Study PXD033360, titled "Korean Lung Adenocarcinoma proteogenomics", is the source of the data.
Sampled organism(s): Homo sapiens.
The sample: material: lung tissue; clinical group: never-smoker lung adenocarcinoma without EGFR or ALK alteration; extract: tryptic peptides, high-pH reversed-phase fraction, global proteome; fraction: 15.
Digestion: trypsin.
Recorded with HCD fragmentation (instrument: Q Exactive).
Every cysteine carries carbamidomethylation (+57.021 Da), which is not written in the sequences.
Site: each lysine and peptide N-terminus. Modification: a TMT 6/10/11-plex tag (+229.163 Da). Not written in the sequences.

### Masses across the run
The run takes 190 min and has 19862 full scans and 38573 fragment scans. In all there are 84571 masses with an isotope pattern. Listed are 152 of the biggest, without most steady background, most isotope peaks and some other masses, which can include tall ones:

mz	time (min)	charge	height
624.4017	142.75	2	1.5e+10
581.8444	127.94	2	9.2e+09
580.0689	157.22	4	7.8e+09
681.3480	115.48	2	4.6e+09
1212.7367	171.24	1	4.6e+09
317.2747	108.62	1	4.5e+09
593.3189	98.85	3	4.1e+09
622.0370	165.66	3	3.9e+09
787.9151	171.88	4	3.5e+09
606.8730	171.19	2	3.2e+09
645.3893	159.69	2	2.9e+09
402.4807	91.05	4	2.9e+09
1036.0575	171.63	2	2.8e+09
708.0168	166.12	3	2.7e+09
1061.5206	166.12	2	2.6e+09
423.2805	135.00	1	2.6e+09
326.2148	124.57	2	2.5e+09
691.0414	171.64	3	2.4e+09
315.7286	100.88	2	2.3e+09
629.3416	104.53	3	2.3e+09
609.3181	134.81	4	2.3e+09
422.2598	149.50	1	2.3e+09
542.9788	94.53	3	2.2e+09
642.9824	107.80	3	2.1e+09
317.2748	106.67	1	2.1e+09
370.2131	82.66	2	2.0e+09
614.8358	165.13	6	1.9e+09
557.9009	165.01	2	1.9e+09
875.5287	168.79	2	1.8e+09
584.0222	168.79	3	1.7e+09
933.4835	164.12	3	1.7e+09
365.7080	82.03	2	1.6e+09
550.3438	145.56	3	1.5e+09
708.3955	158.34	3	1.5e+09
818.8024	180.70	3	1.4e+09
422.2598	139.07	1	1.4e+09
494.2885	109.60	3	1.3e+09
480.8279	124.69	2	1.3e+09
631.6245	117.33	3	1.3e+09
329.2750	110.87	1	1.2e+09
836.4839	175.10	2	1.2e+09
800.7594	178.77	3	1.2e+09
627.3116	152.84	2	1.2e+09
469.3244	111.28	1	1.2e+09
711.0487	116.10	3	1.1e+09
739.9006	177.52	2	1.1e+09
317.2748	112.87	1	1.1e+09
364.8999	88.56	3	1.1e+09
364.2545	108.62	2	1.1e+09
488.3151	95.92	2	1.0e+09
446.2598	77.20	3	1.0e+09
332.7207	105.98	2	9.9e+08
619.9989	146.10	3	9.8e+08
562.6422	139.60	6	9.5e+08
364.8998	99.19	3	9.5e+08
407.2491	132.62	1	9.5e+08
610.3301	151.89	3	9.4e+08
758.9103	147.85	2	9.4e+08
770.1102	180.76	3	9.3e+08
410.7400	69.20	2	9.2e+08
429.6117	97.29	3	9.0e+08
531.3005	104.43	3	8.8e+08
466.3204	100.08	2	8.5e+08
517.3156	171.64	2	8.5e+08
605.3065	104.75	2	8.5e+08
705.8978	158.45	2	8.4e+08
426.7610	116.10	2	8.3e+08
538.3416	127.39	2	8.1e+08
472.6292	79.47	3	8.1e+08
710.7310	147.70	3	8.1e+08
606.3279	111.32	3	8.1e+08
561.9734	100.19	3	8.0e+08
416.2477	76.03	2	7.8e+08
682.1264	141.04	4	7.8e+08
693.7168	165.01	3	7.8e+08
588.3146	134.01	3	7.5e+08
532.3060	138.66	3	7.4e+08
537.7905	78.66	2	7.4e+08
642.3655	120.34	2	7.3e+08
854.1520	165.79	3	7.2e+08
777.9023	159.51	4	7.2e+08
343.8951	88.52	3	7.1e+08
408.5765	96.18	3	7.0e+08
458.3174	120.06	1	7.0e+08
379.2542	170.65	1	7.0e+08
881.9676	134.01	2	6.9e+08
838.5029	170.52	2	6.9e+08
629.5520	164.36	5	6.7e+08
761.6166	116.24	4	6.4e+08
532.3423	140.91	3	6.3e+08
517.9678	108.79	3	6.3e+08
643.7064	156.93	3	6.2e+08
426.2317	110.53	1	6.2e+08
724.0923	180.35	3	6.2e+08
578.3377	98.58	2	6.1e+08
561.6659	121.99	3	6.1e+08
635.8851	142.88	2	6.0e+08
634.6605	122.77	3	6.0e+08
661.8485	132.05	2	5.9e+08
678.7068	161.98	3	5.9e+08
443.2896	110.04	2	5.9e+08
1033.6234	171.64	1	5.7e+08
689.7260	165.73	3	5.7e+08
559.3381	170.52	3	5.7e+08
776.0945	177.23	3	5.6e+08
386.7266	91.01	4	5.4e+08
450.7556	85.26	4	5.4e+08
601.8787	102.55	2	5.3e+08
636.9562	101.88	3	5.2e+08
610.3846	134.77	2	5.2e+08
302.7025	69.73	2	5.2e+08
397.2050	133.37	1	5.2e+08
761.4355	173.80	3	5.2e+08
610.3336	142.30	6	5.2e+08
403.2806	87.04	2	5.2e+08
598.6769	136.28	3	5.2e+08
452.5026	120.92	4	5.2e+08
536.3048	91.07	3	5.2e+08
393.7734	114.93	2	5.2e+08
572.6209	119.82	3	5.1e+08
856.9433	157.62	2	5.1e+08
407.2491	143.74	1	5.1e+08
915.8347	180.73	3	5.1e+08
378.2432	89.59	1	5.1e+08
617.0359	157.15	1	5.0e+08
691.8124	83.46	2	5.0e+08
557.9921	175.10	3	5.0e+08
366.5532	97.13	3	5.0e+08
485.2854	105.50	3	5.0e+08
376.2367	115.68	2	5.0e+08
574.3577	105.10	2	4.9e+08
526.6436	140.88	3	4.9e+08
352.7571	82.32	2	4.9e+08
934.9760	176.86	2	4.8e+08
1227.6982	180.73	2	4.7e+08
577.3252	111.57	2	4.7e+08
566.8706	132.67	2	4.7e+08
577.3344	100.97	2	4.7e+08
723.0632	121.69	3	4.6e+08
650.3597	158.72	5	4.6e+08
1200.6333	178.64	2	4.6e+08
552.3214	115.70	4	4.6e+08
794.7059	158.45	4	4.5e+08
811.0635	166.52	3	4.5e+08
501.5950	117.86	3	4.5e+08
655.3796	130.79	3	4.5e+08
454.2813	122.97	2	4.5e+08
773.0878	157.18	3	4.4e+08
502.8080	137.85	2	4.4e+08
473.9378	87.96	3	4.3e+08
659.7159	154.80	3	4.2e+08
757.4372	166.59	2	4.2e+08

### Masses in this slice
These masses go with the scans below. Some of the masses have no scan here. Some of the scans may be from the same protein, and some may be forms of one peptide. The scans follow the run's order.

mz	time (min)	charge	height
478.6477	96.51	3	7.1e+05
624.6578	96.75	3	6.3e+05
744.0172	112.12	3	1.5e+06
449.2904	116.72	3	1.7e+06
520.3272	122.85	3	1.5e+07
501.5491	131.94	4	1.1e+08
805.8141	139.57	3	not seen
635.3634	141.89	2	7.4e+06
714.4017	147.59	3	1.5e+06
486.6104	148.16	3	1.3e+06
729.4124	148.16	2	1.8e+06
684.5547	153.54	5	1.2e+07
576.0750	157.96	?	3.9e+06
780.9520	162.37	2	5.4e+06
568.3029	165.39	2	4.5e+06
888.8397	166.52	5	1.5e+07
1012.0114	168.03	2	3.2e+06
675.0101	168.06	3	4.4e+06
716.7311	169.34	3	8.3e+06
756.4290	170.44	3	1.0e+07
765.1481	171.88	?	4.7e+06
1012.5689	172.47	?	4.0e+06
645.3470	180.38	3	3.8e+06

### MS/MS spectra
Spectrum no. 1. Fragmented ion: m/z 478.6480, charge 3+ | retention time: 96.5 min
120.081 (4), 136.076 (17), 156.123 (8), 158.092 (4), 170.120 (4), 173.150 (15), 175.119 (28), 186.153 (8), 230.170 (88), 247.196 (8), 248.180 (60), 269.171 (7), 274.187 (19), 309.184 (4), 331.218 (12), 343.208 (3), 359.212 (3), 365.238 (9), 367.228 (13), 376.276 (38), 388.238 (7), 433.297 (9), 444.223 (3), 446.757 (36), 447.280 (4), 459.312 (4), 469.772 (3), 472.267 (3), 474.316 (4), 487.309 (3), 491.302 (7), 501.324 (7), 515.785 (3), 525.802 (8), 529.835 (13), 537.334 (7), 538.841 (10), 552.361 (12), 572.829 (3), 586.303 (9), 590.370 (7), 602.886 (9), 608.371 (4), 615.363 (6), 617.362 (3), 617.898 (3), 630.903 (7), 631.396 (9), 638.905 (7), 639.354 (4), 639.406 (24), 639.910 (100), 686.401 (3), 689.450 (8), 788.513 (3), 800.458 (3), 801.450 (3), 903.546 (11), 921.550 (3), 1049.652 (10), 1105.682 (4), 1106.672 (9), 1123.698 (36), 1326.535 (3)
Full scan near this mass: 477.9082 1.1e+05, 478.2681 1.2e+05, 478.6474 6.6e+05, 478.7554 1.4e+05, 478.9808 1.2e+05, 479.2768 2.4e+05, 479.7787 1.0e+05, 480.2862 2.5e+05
Candidate peptides:
#1 TGVKVDK: 0.90
Labelled peaks:
376.276 → y1
491.302 → y2
590.370 → y3
474.316 → y4++
552.361 → y6++
331.218 → b1
388.238 → b2
487.309 → b3
529.835 → b6++
459.312 → a3
230.170 → tag ion

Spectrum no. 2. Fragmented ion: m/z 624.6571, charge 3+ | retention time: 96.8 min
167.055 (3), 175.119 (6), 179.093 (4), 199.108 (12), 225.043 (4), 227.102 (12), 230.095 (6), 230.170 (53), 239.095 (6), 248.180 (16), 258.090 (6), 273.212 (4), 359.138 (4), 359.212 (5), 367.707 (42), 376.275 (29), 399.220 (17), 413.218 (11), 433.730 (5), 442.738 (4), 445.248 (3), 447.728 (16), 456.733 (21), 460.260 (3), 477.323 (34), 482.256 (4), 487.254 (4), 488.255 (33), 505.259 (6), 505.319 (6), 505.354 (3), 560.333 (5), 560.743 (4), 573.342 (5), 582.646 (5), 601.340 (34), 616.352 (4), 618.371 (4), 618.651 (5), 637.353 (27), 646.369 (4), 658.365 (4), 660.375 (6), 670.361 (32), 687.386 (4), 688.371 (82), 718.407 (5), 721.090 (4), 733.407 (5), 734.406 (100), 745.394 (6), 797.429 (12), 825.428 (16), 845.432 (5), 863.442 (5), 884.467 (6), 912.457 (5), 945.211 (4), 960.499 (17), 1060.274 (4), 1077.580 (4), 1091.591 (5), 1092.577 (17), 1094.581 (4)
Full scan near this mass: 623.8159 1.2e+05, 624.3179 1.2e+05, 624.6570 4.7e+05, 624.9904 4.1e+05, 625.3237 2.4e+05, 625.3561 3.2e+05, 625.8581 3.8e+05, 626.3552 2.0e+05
Candidate peptides:
#1 EELSHSPEPCTK: 0.99
Labelled peaks:
376.275 → y1
477.323 → y2
637.353 → y3
734.406 → y4
367.707 → y4++
863.442 → y5
960.499 → y6
359.212 → b1
488.255 → b2
601.340 → b3
688.371 → b4
825.428 → b5
413.218 → b5++
912.457 → b6
456.733 → b6++
505.259 → b7++
845.432 → y5-H2O
670.361 → b4-H2O
447.728 → b6-H2O++
460.260 → a2
573.342 → a3
660.375 → a4
797.429 → a5
884.467 → a6
618.651 → prec-H2O+++
199.108 → internal-PE-CO
227.102 → internal-PE
230.095 → internal-PC-CO
258.090 → internal-PC
359.138 → internal-PCT
230.170 → tag ion

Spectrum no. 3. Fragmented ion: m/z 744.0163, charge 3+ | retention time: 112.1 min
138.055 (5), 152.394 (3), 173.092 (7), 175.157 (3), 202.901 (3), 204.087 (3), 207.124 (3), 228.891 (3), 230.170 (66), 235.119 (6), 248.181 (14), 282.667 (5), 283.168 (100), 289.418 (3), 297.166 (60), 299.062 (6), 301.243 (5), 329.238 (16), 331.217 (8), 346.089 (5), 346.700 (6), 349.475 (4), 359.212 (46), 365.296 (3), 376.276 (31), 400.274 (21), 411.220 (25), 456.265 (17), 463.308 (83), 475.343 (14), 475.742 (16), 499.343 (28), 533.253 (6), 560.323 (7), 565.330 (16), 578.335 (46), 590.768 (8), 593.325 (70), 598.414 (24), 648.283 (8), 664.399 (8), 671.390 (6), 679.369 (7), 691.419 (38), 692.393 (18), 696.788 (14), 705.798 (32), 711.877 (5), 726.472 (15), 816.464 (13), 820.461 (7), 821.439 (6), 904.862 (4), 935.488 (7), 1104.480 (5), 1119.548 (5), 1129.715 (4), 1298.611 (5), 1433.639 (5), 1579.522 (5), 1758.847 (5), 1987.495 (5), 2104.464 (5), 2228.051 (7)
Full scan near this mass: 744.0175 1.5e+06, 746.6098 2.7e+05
Candidate peptides:
#1 EPHVEEDDDDELDSK: 0.99
Labelled peaks:
376.276 → y1
463.308 → y2
578.335 → y3
691.419 → y4
820.461 → y5
935.488 → y6
359.212 → b1
456.265 → b2
593.325 → b3
297.166 → b3++
692.393 → b4
346.700 → b4++
821.439 → b5
411.220 → b5++
475.742 → b6++
533.253 → b7++
590.768 → b8++
648.283 → b9++
705.798 → b10++
560.323 → y3-H2O
696.788 → b10-H2O++
331.217 → a1
565.330 → a3
664.399 → a4
207.124 → internal-PH-CO
235.119 → internal-PH
346.089 → internal-DDD
230.170 → tag ion

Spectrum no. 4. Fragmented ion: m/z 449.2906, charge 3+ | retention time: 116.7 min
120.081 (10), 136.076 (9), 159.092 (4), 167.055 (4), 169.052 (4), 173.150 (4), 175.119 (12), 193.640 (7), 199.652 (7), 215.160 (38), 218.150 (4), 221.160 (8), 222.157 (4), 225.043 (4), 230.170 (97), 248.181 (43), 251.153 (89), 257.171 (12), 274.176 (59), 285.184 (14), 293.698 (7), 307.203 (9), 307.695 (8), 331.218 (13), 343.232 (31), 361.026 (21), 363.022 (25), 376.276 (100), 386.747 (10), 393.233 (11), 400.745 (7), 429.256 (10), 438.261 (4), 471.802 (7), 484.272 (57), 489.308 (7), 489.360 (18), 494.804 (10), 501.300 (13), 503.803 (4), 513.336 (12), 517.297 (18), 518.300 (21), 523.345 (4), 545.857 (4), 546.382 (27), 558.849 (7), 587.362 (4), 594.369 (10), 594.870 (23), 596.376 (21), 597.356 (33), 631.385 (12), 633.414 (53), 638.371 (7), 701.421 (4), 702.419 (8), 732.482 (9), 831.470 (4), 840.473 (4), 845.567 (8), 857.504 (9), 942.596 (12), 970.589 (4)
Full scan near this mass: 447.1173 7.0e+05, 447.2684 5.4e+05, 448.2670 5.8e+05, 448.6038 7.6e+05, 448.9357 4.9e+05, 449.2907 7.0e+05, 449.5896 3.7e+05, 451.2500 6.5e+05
Candidate peptides:
#1 RDIVSGLK: 0.99
Labelled peaks:
376.276 → y1
489.360 → y2
546.382 → y3
633.414 → y4
732.482 → y5
845.567 → y6
193.640 → b1++
501.300 → b2
251.153 → b2++
307.695 → b3++
400.745 → b5++
857.504 → b6
429.256 → b6++
970.589 → b7
484.272 → b2-NH3
596.376 → b3-H2O
597.356 → b3-NH3
840.473 → b6-NH3
942.596 → a7
230.170 → tag ion

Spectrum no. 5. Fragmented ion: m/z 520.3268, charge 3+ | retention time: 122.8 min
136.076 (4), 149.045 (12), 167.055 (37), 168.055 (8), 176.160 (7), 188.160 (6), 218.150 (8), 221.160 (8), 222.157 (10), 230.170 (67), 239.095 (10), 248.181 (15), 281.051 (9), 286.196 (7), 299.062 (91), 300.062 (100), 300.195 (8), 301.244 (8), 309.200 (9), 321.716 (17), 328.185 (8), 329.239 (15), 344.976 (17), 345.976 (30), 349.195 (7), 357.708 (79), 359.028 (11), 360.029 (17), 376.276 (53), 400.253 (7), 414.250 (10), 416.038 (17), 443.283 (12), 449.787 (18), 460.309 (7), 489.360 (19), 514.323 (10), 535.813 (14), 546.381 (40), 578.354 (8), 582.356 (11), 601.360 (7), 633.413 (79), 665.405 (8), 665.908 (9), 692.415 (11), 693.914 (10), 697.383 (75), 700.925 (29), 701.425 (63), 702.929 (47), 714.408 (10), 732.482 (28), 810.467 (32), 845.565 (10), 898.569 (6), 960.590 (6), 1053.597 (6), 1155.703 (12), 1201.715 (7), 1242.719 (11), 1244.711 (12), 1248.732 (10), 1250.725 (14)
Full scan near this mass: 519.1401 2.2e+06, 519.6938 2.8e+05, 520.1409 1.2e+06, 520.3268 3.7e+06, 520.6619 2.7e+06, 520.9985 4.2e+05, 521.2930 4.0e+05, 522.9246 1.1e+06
Against scan 4, the neutral mass is about 213.11 Da heavier. Shared peaks include scan 4's y1, y2, y3, y4, y5 and y6. Shifted by that mass, divided by the ion's charge: that scan's b1++ to 300.195 (b3++ here), b2 to 714.408 (b4 here), b2++ to 357.708 (b4++ here), b3++ to 414.250 (b5++ here), b6++ to 535.813 (b8++ here).
Candidate peptides:
#1 VNRDIVSGLK: 0.99
Labelled peaks:
376.276 → y1
489.360 → y2
546.381 → y3
633.413 → y4
732.482 → y5
845.565 → y6
960.590 → y7
329.239 → b1
443.283 → b2
300.195 → b3++
714.408 → b4
357.708 → b4++
414.250 → b5++
535.813 → b8++
582.356 → b3-NH3
697.383 → b4-NH3
349.195 → b4-NH3++
810.467 → b5-NH3
1053.597 → b8-NH3
301.244 → a1
514.323 → prec-H2O+++
328.185 → internal-DIV
230.170 → tag ion

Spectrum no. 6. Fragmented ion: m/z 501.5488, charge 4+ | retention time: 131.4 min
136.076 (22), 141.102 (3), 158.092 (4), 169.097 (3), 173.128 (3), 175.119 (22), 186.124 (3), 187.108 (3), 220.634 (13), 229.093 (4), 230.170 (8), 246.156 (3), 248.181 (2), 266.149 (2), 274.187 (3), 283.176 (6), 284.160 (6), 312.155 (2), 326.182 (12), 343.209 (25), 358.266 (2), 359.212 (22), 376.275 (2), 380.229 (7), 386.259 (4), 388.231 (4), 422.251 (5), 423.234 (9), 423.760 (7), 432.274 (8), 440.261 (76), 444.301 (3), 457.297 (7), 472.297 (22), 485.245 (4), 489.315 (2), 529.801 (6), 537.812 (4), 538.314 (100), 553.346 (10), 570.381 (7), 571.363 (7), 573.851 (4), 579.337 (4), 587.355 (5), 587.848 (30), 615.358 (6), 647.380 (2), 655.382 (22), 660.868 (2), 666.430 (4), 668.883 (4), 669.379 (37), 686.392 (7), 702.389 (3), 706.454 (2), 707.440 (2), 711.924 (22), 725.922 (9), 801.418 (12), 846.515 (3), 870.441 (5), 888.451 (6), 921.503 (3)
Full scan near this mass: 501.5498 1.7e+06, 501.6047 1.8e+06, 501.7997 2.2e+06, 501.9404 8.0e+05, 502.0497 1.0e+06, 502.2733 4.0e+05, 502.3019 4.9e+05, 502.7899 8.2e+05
Candidate peptides:
#1 GVALHRPDVYLLPPAR: 0.99
Labelled peaks:
175.119 → y1
246.156 → y2
343.209 → y3
440.261 → y4
220.634 → y4++
553.346 → y5
666.430 → y6
386.259 → b2
457.297 → b3
570.381 → b4
707.440 → b5
432.274 → b6++
538.314 → b8++
359.212 → b8+++
587.848 → b9++
669.379 → b10++
725.922 → b11++
158.092 → y1-NH3
326.182 → y3-NH3
422.251 → y4-H2O
423.234 → y4-NH3
846.515 → b6-NH3
423.760 → b6-NH3++
529.801 → b8-NH3++
579.337 → b9-NH3++
660.868 → b10-NH3++
358.266 → a2
141.102 → internal-PA-CO
169.097 → internal-PA
266.149 → internal-PPA
312.155 → internal-PDV
136.076 → imm Y
230.170 → tag ion

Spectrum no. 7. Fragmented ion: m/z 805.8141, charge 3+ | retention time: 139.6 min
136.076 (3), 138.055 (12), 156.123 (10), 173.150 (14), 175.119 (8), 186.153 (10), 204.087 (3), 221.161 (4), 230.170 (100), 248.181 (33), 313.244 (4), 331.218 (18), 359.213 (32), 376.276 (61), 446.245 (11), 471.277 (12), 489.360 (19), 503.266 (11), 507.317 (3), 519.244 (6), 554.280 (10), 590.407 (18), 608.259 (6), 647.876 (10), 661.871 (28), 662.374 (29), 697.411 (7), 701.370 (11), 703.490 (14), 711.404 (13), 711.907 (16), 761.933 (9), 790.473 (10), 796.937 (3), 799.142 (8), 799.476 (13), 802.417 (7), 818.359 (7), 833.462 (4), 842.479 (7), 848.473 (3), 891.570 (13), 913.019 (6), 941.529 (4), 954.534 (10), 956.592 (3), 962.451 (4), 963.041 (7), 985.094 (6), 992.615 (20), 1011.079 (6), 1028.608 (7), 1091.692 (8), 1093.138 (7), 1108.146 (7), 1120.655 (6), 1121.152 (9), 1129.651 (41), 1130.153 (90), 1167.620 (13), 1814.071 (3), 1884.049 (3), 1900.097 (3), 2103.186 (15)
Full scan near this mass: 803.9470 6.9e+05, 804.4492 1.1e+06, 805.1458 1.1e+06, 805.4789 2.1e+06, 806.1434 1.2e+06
Candidate peptides:
#1 ESGPTTYKVTSTLTIK as its M+2 isotope: 0.99
Labelled peaks:
376.276 → y1
489.360 → y2
590.407 → y3
703.490 → y4
891.570 → y6
992.615 → y7
1091.692 → y8
359.213 → b1
446.245 → b2
503.266 → b3
701.370 → b5
802.417 → b6
661.871 → b8++
711.404 → b9++
761.933 → b10++
963.041 → b14++
796.937 → b11-NH3++
331.218 → a1
799.142 → prec-H2O+++
799.476 → prec-NH3+++
136.076 → imm Y
230.170 → tag ion
662.374 → b8++ isotope
711.907 → b9++ isotope

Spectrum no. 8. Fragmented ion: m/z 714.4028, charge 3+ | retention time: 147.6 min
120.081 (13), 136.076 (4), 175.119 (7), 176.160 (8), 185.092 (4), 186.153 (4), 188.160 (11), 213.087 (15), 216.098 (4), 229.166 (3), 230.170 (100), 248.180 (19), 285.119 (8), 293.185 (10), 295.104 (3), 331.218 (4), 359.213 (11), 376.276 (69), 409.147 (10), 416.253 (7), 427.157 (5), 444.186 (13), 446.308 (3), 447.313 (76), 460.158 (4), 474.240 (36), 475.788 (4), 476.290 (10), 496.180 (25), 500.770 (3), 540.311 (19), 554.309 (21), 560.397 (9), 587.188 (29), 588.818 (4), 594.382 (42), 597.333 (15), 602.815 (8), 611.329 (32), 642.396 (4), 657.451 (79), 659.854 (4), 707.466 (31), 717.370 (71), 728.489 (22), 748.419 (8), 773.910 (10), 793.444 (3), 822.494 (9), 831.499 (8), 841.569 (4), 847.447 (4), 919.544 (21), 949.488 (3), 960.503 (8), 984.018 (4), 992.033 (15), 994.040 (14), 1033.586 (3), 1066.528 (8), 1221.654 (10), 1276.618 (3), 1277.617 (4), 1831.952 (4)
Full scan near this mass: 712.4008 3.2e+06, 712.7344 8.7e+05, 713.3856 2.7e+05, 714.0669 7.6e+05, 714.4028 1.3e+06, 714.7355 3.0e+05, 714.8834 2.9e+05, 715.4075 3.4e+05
Candidate peptides:
#1 EDKFENPDLFAK as its M+1 isotope: 0.99
Labelled peaks:
376.276 → y1
447.313 → y2
594.382 → y3
707.466 → y4
822.494 → y5
919.544 → y6
1033.586 → y7
359.213 → b1
474.240 → b2
831.499 → b3
416.253 → b3++
554.309 → b5++
1221.654 → b6
611.329 → b6++
659.854 → b7++
717.370 → b8++
773.910 → b9++
847.447 → b10++
602.815 → b6-NH3++
331.218 → a1
185.092 → internal-PD-CO
213.087 → internal-PD
748.419 → internal-KFEN
120.081 → imm F
230.170 → tag ion

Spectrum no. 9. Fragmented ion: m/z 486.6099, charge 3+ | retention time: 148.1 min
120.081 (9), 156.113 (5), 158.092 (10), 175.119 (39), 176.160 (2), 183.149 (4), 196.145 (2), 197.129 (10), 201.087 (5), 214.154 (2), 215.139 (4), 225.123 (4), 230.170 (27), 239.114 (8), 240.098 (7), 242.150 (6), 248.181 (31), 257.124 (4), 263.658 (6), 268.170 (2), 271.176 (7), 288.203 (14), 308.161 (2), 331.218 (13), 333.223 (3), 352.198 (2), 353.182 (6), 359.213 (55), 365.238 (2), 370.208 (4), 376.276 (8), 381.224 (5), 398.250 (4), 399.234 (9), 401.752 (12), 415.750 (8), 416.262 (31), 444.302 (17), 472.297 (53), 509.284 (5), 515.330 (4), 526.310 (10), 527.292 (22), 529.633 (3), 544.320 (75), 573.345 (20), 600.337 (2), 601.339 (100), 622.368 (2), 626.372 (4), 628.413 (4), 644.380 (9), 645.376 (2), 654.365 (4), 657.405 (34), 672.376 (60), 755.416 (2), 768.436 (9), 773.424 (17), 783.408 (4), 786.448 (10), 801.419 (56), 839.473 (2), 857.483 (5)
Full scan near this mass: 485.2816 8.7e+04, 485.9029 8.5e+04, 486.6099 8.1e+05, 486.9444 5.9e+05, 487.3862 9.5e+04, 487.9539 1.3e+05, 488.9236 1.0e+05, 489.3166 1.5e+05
Candidate peptides:
#1 ELEAEIQQLR: 0.99
Labelled peaks:
175.119 → y1
288.203 → y2
416.262 → y3
544.320 → y4
657.405 → y5
786.448 → y6
857.483 → y7
359.213 → b1
472.297 → b2
601.339 → b3
672.376 → b4
801.419 → b5
158.092 → y1-NH3
271.176 → y2-NH3
398.250 → y3-H2O
399.234 → y3-NH3
526.310 → y4-H2O
527.292 → y4-NH3
768.436 → y6-H2O
839.473 → y7-H2O
654.365 → b4-H2O
783.408 → b5-H2O
331.218 → a1
444.302 → a2
573.345 → a3
644.380 → a4
773.424 → a5
201.087 → internal-EA
214.154 → internal-IQ-CO
242.150 → internal-IQ
257.124 → internal-QQ
370.208 → internal-IQQ
230.170 → tag ion

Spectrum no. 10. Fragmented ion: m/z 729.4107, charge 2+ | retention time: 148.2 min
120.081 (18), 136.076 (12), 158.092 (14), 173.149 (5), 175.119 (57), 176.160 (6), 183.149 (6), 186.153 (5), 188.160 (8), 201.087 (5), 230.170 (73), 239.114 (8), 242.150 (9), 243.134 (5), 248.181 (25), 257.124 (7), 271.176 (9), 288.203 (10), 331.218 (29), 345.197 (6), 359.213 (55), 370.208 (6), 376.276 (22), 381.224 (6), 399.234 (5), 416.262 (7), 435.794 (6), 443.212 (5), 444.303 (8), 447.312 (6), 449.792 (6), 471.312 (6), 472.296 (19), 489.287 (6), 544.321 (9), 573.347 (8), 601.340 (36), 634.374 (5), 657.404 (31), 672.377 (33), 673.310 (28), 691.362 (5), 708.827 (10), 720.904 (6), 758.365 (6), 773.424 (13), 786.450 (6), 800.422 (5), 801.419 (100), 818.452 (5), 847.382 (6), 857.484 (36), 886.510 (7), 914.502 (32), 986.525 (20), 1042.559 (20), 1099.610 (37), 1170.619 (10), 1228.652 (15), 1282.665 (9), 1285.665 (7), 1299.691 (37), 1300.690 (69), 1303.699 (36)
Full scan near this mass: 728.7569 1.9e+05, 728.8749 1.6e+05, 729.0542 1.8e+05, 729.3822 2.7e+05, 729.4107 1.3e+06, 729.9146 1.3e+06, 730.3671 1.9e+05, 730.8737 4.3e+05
The same neutral mass as scan 9, at another charge and at about the same time. Recurring here: that scan's b5, y1, y2, y3, y4, y5, y6 and y7.
Candidate peptides:
#1 ELEAEIQQLR: 0.99
Labelled peaks:
175.119 → y1
288.203 → y2
416.262 → y3
544.321 → y4
657.404 → y5
786.450 → y6
857.484 → y7
986.525 → y8
1099.610 → y9
359.213 → b1
472.296 → b2
601.340 → b3
672.377 → b4
801.419 → b5
914.502 → b6
1042.559 → b7
1170.619 → b8
158.092 → y1-NH3
271.176 → y2-NH3
399.234 → y3-NH3
331.218 → a1
444.303 → a2
573.347 → a3
773.424 → a5
886.510 → a6
720.904 → prec-NH3++
201.087 → internal-EA
242.150 → internal-IQ
243.134 → internal-LE
257.124 → internal-QQ
370.208 → internal-IQQ
443.212 → internal-LEAE
230.170 → tag ion

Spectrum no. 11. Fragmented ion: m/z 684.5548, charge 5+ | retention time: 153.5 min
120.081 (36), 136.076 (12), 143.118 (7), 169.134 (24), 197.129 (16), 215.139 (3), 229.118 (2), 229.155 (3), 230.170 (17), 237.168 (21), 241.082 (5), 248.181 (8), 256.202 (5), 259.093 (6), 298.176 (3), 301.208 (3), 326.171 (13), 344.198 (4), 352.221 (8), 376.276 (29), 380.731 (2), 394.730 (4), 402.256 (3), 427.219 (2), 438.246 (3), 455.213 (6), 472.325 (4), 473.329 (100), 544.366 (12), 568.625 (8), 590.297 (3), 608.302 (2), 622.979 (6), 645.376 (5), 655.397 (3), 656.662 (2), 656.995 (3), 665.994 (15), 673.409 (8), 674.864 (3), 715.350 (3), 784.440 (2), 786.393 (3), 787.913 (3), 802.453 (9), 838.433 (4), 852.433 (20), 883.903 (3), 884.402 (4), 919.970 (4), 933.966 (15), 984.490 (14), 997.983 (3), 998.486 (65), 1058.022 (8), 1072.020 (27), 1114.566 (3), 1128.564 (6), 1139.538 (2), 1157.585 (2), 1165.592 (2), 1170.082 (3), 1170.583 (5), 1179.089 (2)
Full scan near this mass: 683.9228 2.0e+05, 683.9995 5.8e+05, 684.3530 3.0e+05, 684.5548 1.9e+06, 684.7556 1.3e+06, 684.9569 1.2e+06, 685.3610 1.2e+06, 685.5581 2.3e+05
Candidate peptides:
#1 ATFM[+15.9949]VGSYGPRPEEYEFLTPVEEAPK: 0.90
Labelled peaks:
376.276 → y1
473.329 → y2
237.168 → y2++
544.366 → y3
673.409 → y4
802.453 → y5
301.208 → b1
402.256 → b2
655.397 → y4-H2O
784.440 → y5-H2O
169.134 → internal-PV-CO
197.129 → internal-PV
215.139 → internal-LT
229.118 → internal-VE
241.082 → internal-EE-H2O
259.093 → internal-EE
298.176 → internal-TPV
326.171 → internal-PVE
427.219 → internal-TPVE
455.213 → internal-PVEE
120.081 → imm F
136.076 → imm Y
230.170 → tag ion

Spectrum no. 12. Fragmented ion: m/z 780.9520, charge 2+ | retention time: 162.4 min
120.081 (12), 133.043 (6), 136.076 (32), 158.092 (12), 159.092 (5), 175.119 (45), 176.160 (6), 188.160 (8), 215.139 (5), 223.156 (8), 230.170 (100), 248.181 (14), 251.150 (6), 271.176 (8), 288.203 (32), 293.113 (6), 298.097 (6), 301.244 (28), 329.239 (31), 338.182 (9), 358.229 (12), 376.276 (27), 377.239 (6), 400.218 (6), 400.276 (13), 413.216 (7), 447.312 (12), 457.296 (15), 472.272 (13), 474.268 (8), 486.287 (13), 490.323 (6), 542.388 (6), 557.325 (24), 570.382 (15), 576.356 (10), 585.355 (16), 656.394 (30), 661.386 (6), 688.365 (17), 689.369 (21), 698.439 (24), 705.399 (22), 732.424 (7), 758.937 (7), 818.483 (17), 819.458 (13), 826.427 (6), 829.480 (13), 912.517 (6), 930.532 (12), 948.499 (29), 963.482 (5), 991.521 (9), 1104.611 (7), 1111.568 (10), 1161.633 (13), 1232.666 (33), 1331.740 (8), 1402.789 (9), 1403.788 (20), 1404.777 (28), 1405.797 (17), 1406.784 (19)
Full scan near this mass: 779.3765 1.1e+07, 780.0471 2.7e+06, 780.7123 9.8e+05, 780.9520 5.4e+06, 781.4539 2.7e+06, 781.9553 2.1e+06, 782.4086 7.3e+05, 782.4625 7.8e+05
Candidate peptides:
#1 VAGLQMTLTELR: 0.99
Labelled peaks:
175.119 → y1
288.203 → y2
732.424 → y6
991.521 → y8
1104.611 → y9
1161.633 → y10
1232.666 → y11
329.239 → b1
400.276 → b2
457.296 → b3
570.382 → b4
698.439 → b5
829.480 → b6
930.532 → b7
158.092 → y1-NH3
271.176 → y2-NH3
400.218 → y3-NH3
912.517 → b7-H2O
301.244 → a1
542.388 → a4
230.170 → tag ion
Apparently also in the isolation window: QNIAYEYLCHLEEAK [z=3] - y1 376.276, y2 447.312, b2 472.272, y3 576.356, b3 585.355, b4 656.394, y4 705.399, y5 818.483, b5 819.458, b6 948.499, b7 1111.568

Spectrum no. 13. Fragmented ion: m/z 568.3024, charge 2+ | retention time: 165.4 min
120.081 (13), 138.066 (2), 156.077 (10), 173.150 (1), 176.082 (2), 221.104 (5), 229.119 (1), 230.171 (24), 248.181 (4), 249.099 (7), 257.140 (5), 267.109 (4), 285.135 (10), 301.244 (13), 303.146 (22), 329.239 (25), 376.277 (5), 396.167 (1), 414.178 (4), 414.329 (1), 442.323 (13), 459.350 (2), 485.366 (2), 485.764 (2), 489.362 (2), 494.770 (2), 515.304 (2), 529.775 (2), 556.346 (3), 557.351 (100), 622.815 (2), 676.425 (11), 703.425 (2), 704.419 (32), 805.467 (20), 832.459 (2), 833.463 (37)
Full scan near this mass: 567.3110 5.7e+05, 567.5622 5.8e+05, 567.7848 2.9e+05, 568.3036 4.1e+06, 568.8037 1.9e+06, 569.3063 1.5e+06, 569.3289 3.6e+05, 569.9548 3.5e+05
Candidate peptides:
#1 VLDFEHF: 0.99
Labelled peaks:
303.146 → y2
329.239 → b1
442.323 → b2
557.351 → b3
704.419 → b4
833.463 → b5
485.764 → b6++
285.135 → y2-H2O
414.178 → y3-H2O
301.244 → a1
414.329 → a2
676.425 → a4
805.467 → a5
229.119 → internal-LD
249.099 → internal-EH-H2O
267.109 → internal-EH
120.081 → imm F
230.171 → tag ion

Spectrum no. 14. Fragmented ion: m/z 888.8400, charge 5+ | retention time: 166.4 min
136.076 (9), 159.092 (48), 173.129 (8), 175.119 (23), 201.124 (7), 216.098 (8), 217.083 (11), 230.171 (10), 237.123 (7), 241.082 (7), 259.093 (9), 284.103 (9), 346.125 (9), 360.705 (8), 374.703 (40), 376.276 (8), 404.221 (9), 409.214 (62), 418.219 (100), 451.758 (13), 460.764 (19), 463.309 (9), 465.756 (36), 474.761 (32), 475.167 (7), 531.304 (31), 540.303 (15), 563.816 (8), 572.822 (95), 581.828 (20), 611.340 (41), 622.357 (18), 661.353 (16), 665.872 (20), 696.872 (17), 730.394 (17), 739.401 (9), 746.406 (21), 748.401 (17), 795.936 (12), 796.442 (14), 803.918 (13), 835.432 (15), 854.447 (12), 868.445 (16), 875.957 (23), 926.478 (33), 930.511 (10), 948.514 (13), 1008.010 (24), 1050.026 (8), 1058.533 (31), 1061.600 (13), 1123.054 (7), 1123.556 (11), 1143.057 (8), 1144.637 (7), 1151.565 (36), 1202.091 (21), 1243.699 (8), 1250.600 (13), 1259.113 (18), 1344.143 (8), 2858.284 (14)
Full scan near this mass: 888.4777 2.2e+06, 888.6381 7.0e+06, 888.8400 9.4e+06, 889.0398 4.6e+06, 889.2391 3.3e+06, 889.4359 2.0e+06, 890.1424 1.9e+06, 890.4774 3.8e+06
Candidate peptides:
#1 YFAHSILTVSEEEWNTGETYTCVVAHEALPNRVTER as its M+2 isotope: 0.98
Labelled peaks:
175.119 → y1
661.353 → y11++
696.872 → y12++
746.406 → y13++
795.936 → y14++
875.957 → y15++
926.478 → y16++
1008.010 → y17++
1058.533 → y18++
1123.054 → y19++
1151.565 → y20++
1202.091 → y21++
1259.113 → y22++
540.303 → b2
611.340 → b3
748.401 → b4
374.703 → b4++
835.432 → b5
418.219 → b5++
948.514 → b6
474.761 → b6++
1061.600 → b7
531.304 → b7++
581.828 → b8++
739.401 → b11++
803.918 → b12++
868.445 → b13++
854.447 → y7-NH3
1050.026 → y18-NH3++
1143.057 → y20-NH3++
1250.600 → y22-NH3++
730.394 → b4-H2O
409.214 → b5-H2O++
930.511 → b6-H2O
465.756 → b6-H2O++
1144.637 → b8-H2O
572.822 → b8-H2O++
1243.699 → b9-H2O
622.357 → b9-H2O++
665.872 → b10-H2O++
173.129 → internal-SI-CO
201.124 → internal-SI
216.098 → internal-NT
217.083 → internal-SE
241.082 → internal-EE-H2O
259.093 → internal-EE
346.125 → internal-SEE
475.167 → internal-SEEE
136.076 → imm Y
159.092 → imm W
230.171 → tag ion
796.442 → y14++ isotope
1123.556 → y19++ isotope

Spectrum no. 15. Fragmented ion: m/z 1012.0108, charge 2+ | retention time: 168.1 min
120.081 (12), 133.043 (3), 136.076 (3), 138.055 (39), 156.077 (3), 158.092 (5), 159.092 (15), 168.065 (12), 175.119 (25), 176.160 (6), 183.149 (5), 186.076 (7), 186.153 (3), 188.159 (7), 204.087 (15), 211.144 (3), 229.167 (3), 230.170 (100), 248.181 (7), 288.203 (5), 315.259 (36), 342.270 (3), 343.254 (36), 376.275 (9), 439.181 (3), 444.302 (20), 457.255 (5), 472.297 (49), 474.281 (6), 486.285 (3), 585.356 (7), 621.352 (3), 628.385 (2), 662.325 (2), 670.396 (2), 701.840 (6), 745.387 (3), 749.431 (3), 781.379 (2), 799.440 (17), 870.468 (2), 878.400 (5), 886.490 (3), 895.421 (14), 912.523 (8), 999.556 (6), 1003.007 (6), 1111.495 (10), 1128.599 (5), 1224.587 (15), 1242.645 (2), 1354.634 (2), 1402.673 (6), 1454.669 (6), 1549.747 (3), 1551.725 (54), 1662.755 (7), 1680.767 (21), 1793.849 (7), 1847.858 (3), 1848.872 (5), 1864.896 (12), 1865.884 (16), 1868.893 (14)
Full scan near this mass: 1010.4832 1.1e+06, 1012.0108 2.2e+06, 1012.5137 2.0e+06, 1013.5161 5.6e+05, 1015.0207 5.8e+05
Candidate peptides:
#1 IEPTELSENCFWLR: 0.99
Labelled peaks:
175.119 → y1
288.203 → y2
474.281 → y3
621.352 → y4
781.379 → y5
895.421 → y6
1111.495 → y8
1224.587 → y9
1454.669 → y11
1551.725 → y12
1680.767 → y13
343.254 → b1
472.297 → b2
670.396 → b4
799.440 → b5
912.523 → b6
999.556 → b7
1128.599 → b8
1242.645 → b9
1402.673 → b10
1549.747 → b11
158.092 → y1-NH3
457.255 → y3-NH3
878.400 → y6-NH3
1662.755 → y13-H2O
315.259 → a1
444.302 → a2
1003.007 → prec-H2O++
120.081 → imm F
133.043 → imm C(cam)
159.092 → imm W
230.170 → tag ion

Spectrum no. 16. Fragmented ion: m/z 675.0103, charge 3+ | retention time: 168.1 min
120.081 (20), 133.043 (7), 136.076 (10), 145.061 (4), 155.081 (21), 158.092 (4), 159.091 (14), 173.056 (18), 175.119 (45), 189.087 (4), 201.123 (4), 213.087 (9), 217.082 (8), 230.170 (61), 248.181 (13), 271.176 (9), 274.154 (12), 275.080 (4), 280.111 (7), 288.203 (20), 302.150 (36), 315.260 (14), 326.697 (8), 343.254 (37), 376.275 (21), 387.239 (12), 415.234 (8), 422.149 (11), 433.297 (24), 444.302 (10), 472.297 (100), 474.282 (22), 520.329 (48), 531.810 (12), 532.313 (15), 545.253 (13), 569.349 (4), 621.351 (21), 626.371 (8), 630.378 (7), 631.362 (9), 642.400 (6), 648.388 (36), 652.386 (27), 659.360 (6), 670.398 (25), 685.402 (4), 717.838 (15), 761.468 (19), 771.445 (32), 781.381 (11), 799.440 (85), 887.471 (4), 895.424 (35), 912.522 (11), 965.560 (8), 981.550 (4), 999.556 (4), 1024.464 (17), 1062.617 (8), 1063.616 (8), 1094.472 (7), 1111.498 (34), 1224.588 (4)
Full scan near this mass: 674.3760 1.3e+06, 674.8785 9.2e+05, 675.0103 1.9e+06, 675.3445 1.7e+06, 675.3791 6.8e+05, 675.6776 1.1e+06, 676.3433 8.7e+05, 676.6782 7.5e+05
Same neutral mass as scan 15, in a different charge state and at about the same time. The peaks in common include that scan's y1, y2, y3, y4, y5, y6, y8 and y9.
Candidate peptides:
#1 IEPTELSENCFWLR: 0.99
Labelled peaks:
175.119 → y1
288.203 → y2
474.282 → y3
621.351 → y4
781.381 → y5
895.424 → y6
1024.464 → y7
1111.498 → y8
1224.588 → y9
343.254 → b1
472.297 → b2
569.349 → b3
670.398 → b4
799.440 → b5
912.522 → b6
999.556 → b7
158.092 → y1-NH3
271.176 → y2-NH3
1094.472 → y8-NH3
652.386 → b4-H2O
981.550 → b7-H2O
315.260 → a1
444.302 → a2
642.400 → a4
771.445 → a5
189.087 → internal-SE-CO
201.123 → internal-LS
217.082 → internal-SE
275.080 → internal-NC
422.149 → internal-NCF
120.081 → imm F
133.043 → imm C(cam)
159.091 → imm W
230.170 → tag ion

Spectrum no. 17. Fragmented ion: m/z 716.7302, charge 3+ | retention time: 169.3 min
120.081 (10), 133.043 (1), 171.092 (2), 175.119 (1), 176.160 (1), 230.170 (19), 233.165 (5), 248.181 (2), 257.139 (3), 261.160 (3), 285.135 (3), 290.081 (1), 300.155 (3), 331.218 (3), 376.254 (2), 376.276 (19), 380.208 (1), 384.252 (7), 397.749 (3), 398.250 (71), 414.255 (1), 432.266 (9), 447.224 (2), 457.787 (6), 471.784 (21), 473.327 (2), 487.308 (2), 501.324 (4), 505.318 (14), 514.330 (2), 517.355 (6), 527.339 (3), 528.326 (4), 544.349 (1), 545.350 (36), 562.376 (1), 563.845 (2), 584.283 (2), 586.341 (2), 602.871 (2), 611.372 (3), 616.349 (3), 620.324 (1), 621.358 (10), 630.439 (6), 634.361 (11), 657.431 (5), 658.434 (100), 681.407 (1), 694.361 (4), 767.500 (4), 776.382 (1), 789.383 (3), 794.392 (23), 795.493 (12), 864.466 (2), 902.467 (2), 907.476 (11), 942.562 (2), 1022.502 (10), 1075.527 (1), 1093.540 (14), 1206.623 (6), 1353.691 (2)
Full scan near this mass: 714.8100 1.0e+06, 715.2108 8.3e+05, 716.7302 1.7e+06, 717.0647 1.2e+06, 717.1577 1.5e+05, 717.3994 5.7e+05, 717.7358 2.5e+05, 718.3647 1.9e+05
Candidate peptides:
#1 TTLLHFIADICEEK: 0.99
Labelled peaks:
376.276 → y1
505.318 → y2
634.361 → y3
794.392 → y4
907.476 → y5
1022.502 → y6
1093.540 → y7
1206.623 → y8
1353.691 → y9
331.218 → b1
432.266 → b2
545.350 → b3
658.434 → b4
795.493 → b5
398.250 → b5++
942.562 → b6
471.784 → b6++
528.326 → b7++
563.845 → b8++
621.358 → b9++
487.308 → y2-H2O
616.349 → y3-H2O
776.382 → y4-H2O
1075.527 → y7-H2O
414.255 → b2-H2O
527.339 → b3-H2O
517.355 → a3
630.439 → a4
767.500 → a5
233.165 → internal-FI-CO
257.139 → internal-HF-CO
261.160 → internal-FI
285.135 → internal-HF
290.081 → internal-CE
300.155 → internal-IAD
447.224 → internal-FIAD
120.081 → imm F
133.043 → imm C(cam)
230.170 → tag ion

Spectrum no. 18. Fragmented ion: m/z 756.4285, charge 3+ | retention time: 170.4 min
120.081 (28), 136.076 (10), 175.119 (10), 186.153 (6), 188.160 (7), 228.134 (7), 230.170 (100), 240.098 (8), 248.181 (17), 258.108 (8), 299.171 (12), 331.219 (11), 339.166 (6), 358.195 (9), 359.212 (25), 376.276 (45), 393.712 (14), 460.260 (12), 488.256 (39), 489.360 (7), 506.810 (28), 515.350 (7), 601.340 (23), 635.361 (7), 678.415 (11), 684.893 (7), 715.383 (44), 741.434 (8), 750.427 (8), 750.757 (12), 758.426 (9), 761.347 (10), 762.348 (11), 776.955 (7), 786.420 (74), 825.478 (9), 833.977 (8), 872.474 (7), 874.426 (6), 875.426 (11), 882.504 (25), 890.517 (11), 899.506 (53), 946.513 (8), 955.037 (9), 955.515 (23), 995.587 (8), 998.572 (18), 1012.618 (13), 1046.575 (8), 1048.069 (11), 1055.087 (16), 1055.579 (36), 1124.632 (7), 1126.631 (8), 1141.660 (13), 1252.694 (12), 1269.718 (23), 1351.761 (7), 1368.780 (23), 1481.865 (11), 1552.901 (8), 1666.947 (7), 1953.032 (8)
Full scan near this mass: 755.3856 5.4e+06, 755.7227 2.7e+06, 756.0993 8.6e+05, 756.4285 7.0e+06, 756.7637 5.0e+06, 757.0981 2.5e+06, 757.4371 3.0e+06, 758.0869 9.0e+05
Candidate peptides:
#1 EEINALVQELGFYRK: 0.99
Labelled peaks:
376.276 → y1
1012.618 → y6
506.810 → y6++
1141.660 → y7
1269.718 → y8
635.361 → y8++
684.893 → y9++
1481.865 → y10
741.434 → y10++
1552.901 → y11
776.955 → y11++
1666.947 → y12
833.977 → y12++
890.517 → y13++
955.037 → y14++
359.212 → b1
488.256 → b2
601.340 → b3
715.383 → b4
786.420 → b5
899.506 → b6
998.572 → b7
1126.631 → b8
946.513 → b14++
515.350 → y2-NH3
678.415 → y3-NH3
825.478 → y4-NH3
882.504 → y5-NH3
995.587 → y6-NH3
1124.632 → y7-NH3
1252.694 → y8-NH3
1351.761 → y9-NH3
331.219 → a1
460.260 → a2
758.426 → a5
750.427 → prec-H2O+++
750.757 → prec-NH3+++
228.134 → internal-IN
240.098 → internal-QE-H2O
258.108 → internal-QE
299.171 → internal-INA
120.081 → imm F
136.076 → imm Y
230.170 → tag ion

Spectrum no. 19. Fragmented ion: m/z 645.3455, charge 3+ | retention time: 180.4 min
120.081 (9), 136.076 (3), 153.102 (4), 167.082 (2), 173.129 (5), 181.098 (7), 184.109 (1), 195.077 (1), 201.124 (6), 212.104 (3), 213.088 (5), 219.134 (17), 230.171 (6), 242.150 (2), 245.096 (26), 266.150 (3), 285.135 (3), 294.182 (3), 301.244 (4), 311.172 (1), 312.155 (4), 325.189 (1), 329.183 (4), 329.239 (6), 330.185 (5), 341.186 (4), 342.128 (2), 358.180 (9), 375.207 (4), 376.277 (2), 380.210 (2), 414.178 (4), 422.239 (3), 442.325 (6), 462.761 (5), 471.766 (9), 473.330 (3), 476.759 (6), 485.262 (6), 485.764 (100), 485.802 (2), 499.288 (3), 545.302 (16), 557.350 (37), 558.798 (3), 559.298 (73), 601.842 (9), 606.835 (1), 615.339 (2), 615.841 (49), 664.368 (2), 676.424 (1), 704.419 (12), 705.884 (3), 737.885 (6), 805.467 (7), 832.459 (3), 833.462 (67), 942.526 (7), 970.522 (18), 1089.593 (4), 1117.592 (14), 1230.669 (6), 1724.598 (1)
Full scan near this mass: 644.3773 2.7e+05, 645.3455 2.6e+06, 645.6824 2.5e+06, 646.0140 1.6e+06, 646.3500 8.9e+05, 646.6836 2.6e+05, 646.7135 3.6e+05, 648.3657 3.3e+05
Compared with scan 13, the neutral mass is about 798.42 Da heavier. The peaks in common include that scan's b1, b2, b3, b4, b5 and b6++.
Candidate peptides:
#1 VLDFEHFLPM[+15.9949]LQTV: 0.98
Labelled peaks:
219.134 → y2
329.239 → b1
442.325 → b2
557.350 → b3
704.419 → b4
833.462 → b5
970.522 → b6
485.764 → b6++
1117.592 → b7
559.298 → b7++
1230.669 → b8
615.841 → b8++
664.368 → b9++
737.885 → b10++
201.124 → y2-H2O
329.183 → y3-H2O
476.759 → b6-H2O++
606.835 → b8-H2O++
301.244 → a1
676.424 → a4
805.467 → a5
942.526 → a6
1089.593 → a7
242.150 → internal-LQ
245.096 → internal-PM[+15.9949]
285.135 → internal-HF
358.180 → internal-LPM[+15.9949]
414.178 → internal-FEH
120.081 → imm F
230.171 → tag ion

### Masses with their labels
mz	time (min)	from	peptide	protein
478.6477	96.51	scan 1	TGVKVDK	ARHGDIB
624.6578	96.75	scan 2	EELSHSPEPCTK	KDM5C
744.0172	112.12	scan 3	EPHVEEDDDDELDSK	ARHGDIB
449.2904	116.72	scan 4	RDIVSGLK	ARHGDIB
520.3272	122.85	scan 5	VNRDIVSGLK	ARHGDIB
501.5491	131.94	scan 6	GVALHRPDVYLLPPAR	IGHM (or a close relative)
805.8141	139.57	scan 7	ESGPTTYKVTSTLTIK as its M+2 isotope	IGHM (or a close relative)
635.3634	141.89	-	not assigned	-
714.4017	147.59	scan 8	EDKFENPDLFAK as its M+1 isotope	DIAPH2
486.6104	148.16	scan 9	ELEAEIQQLR	DIAPH2
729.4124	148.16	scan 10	ELEAEIQQLR	DIAPH2
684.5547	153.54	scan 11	ATFM[+15.9949]VGSYGPRPEEYEFLTPVEEAPK	ARHGDIB
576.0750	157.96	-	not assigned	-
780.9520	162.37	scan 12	VAGLQMTLTELR	KDM5C
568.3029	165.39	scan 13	VLDFEHF	MYL6
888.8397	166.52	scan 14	YFAHSILTVSEEEWNTGETYTCVVAHEALPNRVTER as its M+2 isotope	IGHM
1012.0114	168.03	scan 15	IEPTELSENCFWLR	DIAPH2
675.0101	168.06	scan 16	IEPTELSENCFWLR	DIAPH2
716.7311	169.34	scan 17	TTLLHFIADICEEK	DIAPH2
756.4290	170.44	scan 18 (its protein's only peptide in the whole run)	EEINALVQELGFYRK	SELENOM (rests on one peptide)
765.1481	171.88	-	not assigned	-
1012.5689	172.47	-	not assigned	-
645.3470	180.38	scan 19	VLDFEHFLPM[+15.9949]LQTV	MYL6

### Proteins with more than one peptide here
- Scans 1, 3, 4, 5 and 11: 5 peptides of Rho GDP-dissociation inhibitor 2 (ARHGDIB, P52566). These scans cover residues 7-21, 115-124 and 132-164 of its 201 residues.
- Scans 2 and 12: 2 peptides of Lysine-specific demethylase 5C (KDM5C, P41229). These scans cover residues 296-307 and 843-854 of its 1560 residues.
- Scans 6, 7 and 14: 3 peptides of Immunoglobulin heavy constant mu (IGHM, P01871). These scans cover residues 170-185, 323-338 and 392-427 of its 474 residues. 2 of the peptides could also come from a close relative.
- Scans 8, 9, 10, 15, 16 and 17: 4 peptides of Protein diaphanous homolog 2 (DIAPH2, O60879). These scans cover residues 527-536, 646-659, 662-673 and 874-887 of its 1101 residues.
- Scans 13 and 19: 2 peptides of Myosin light polypeptide 6 (MYL6, P60660). These scans cover residues 64-77 of its 151 residues.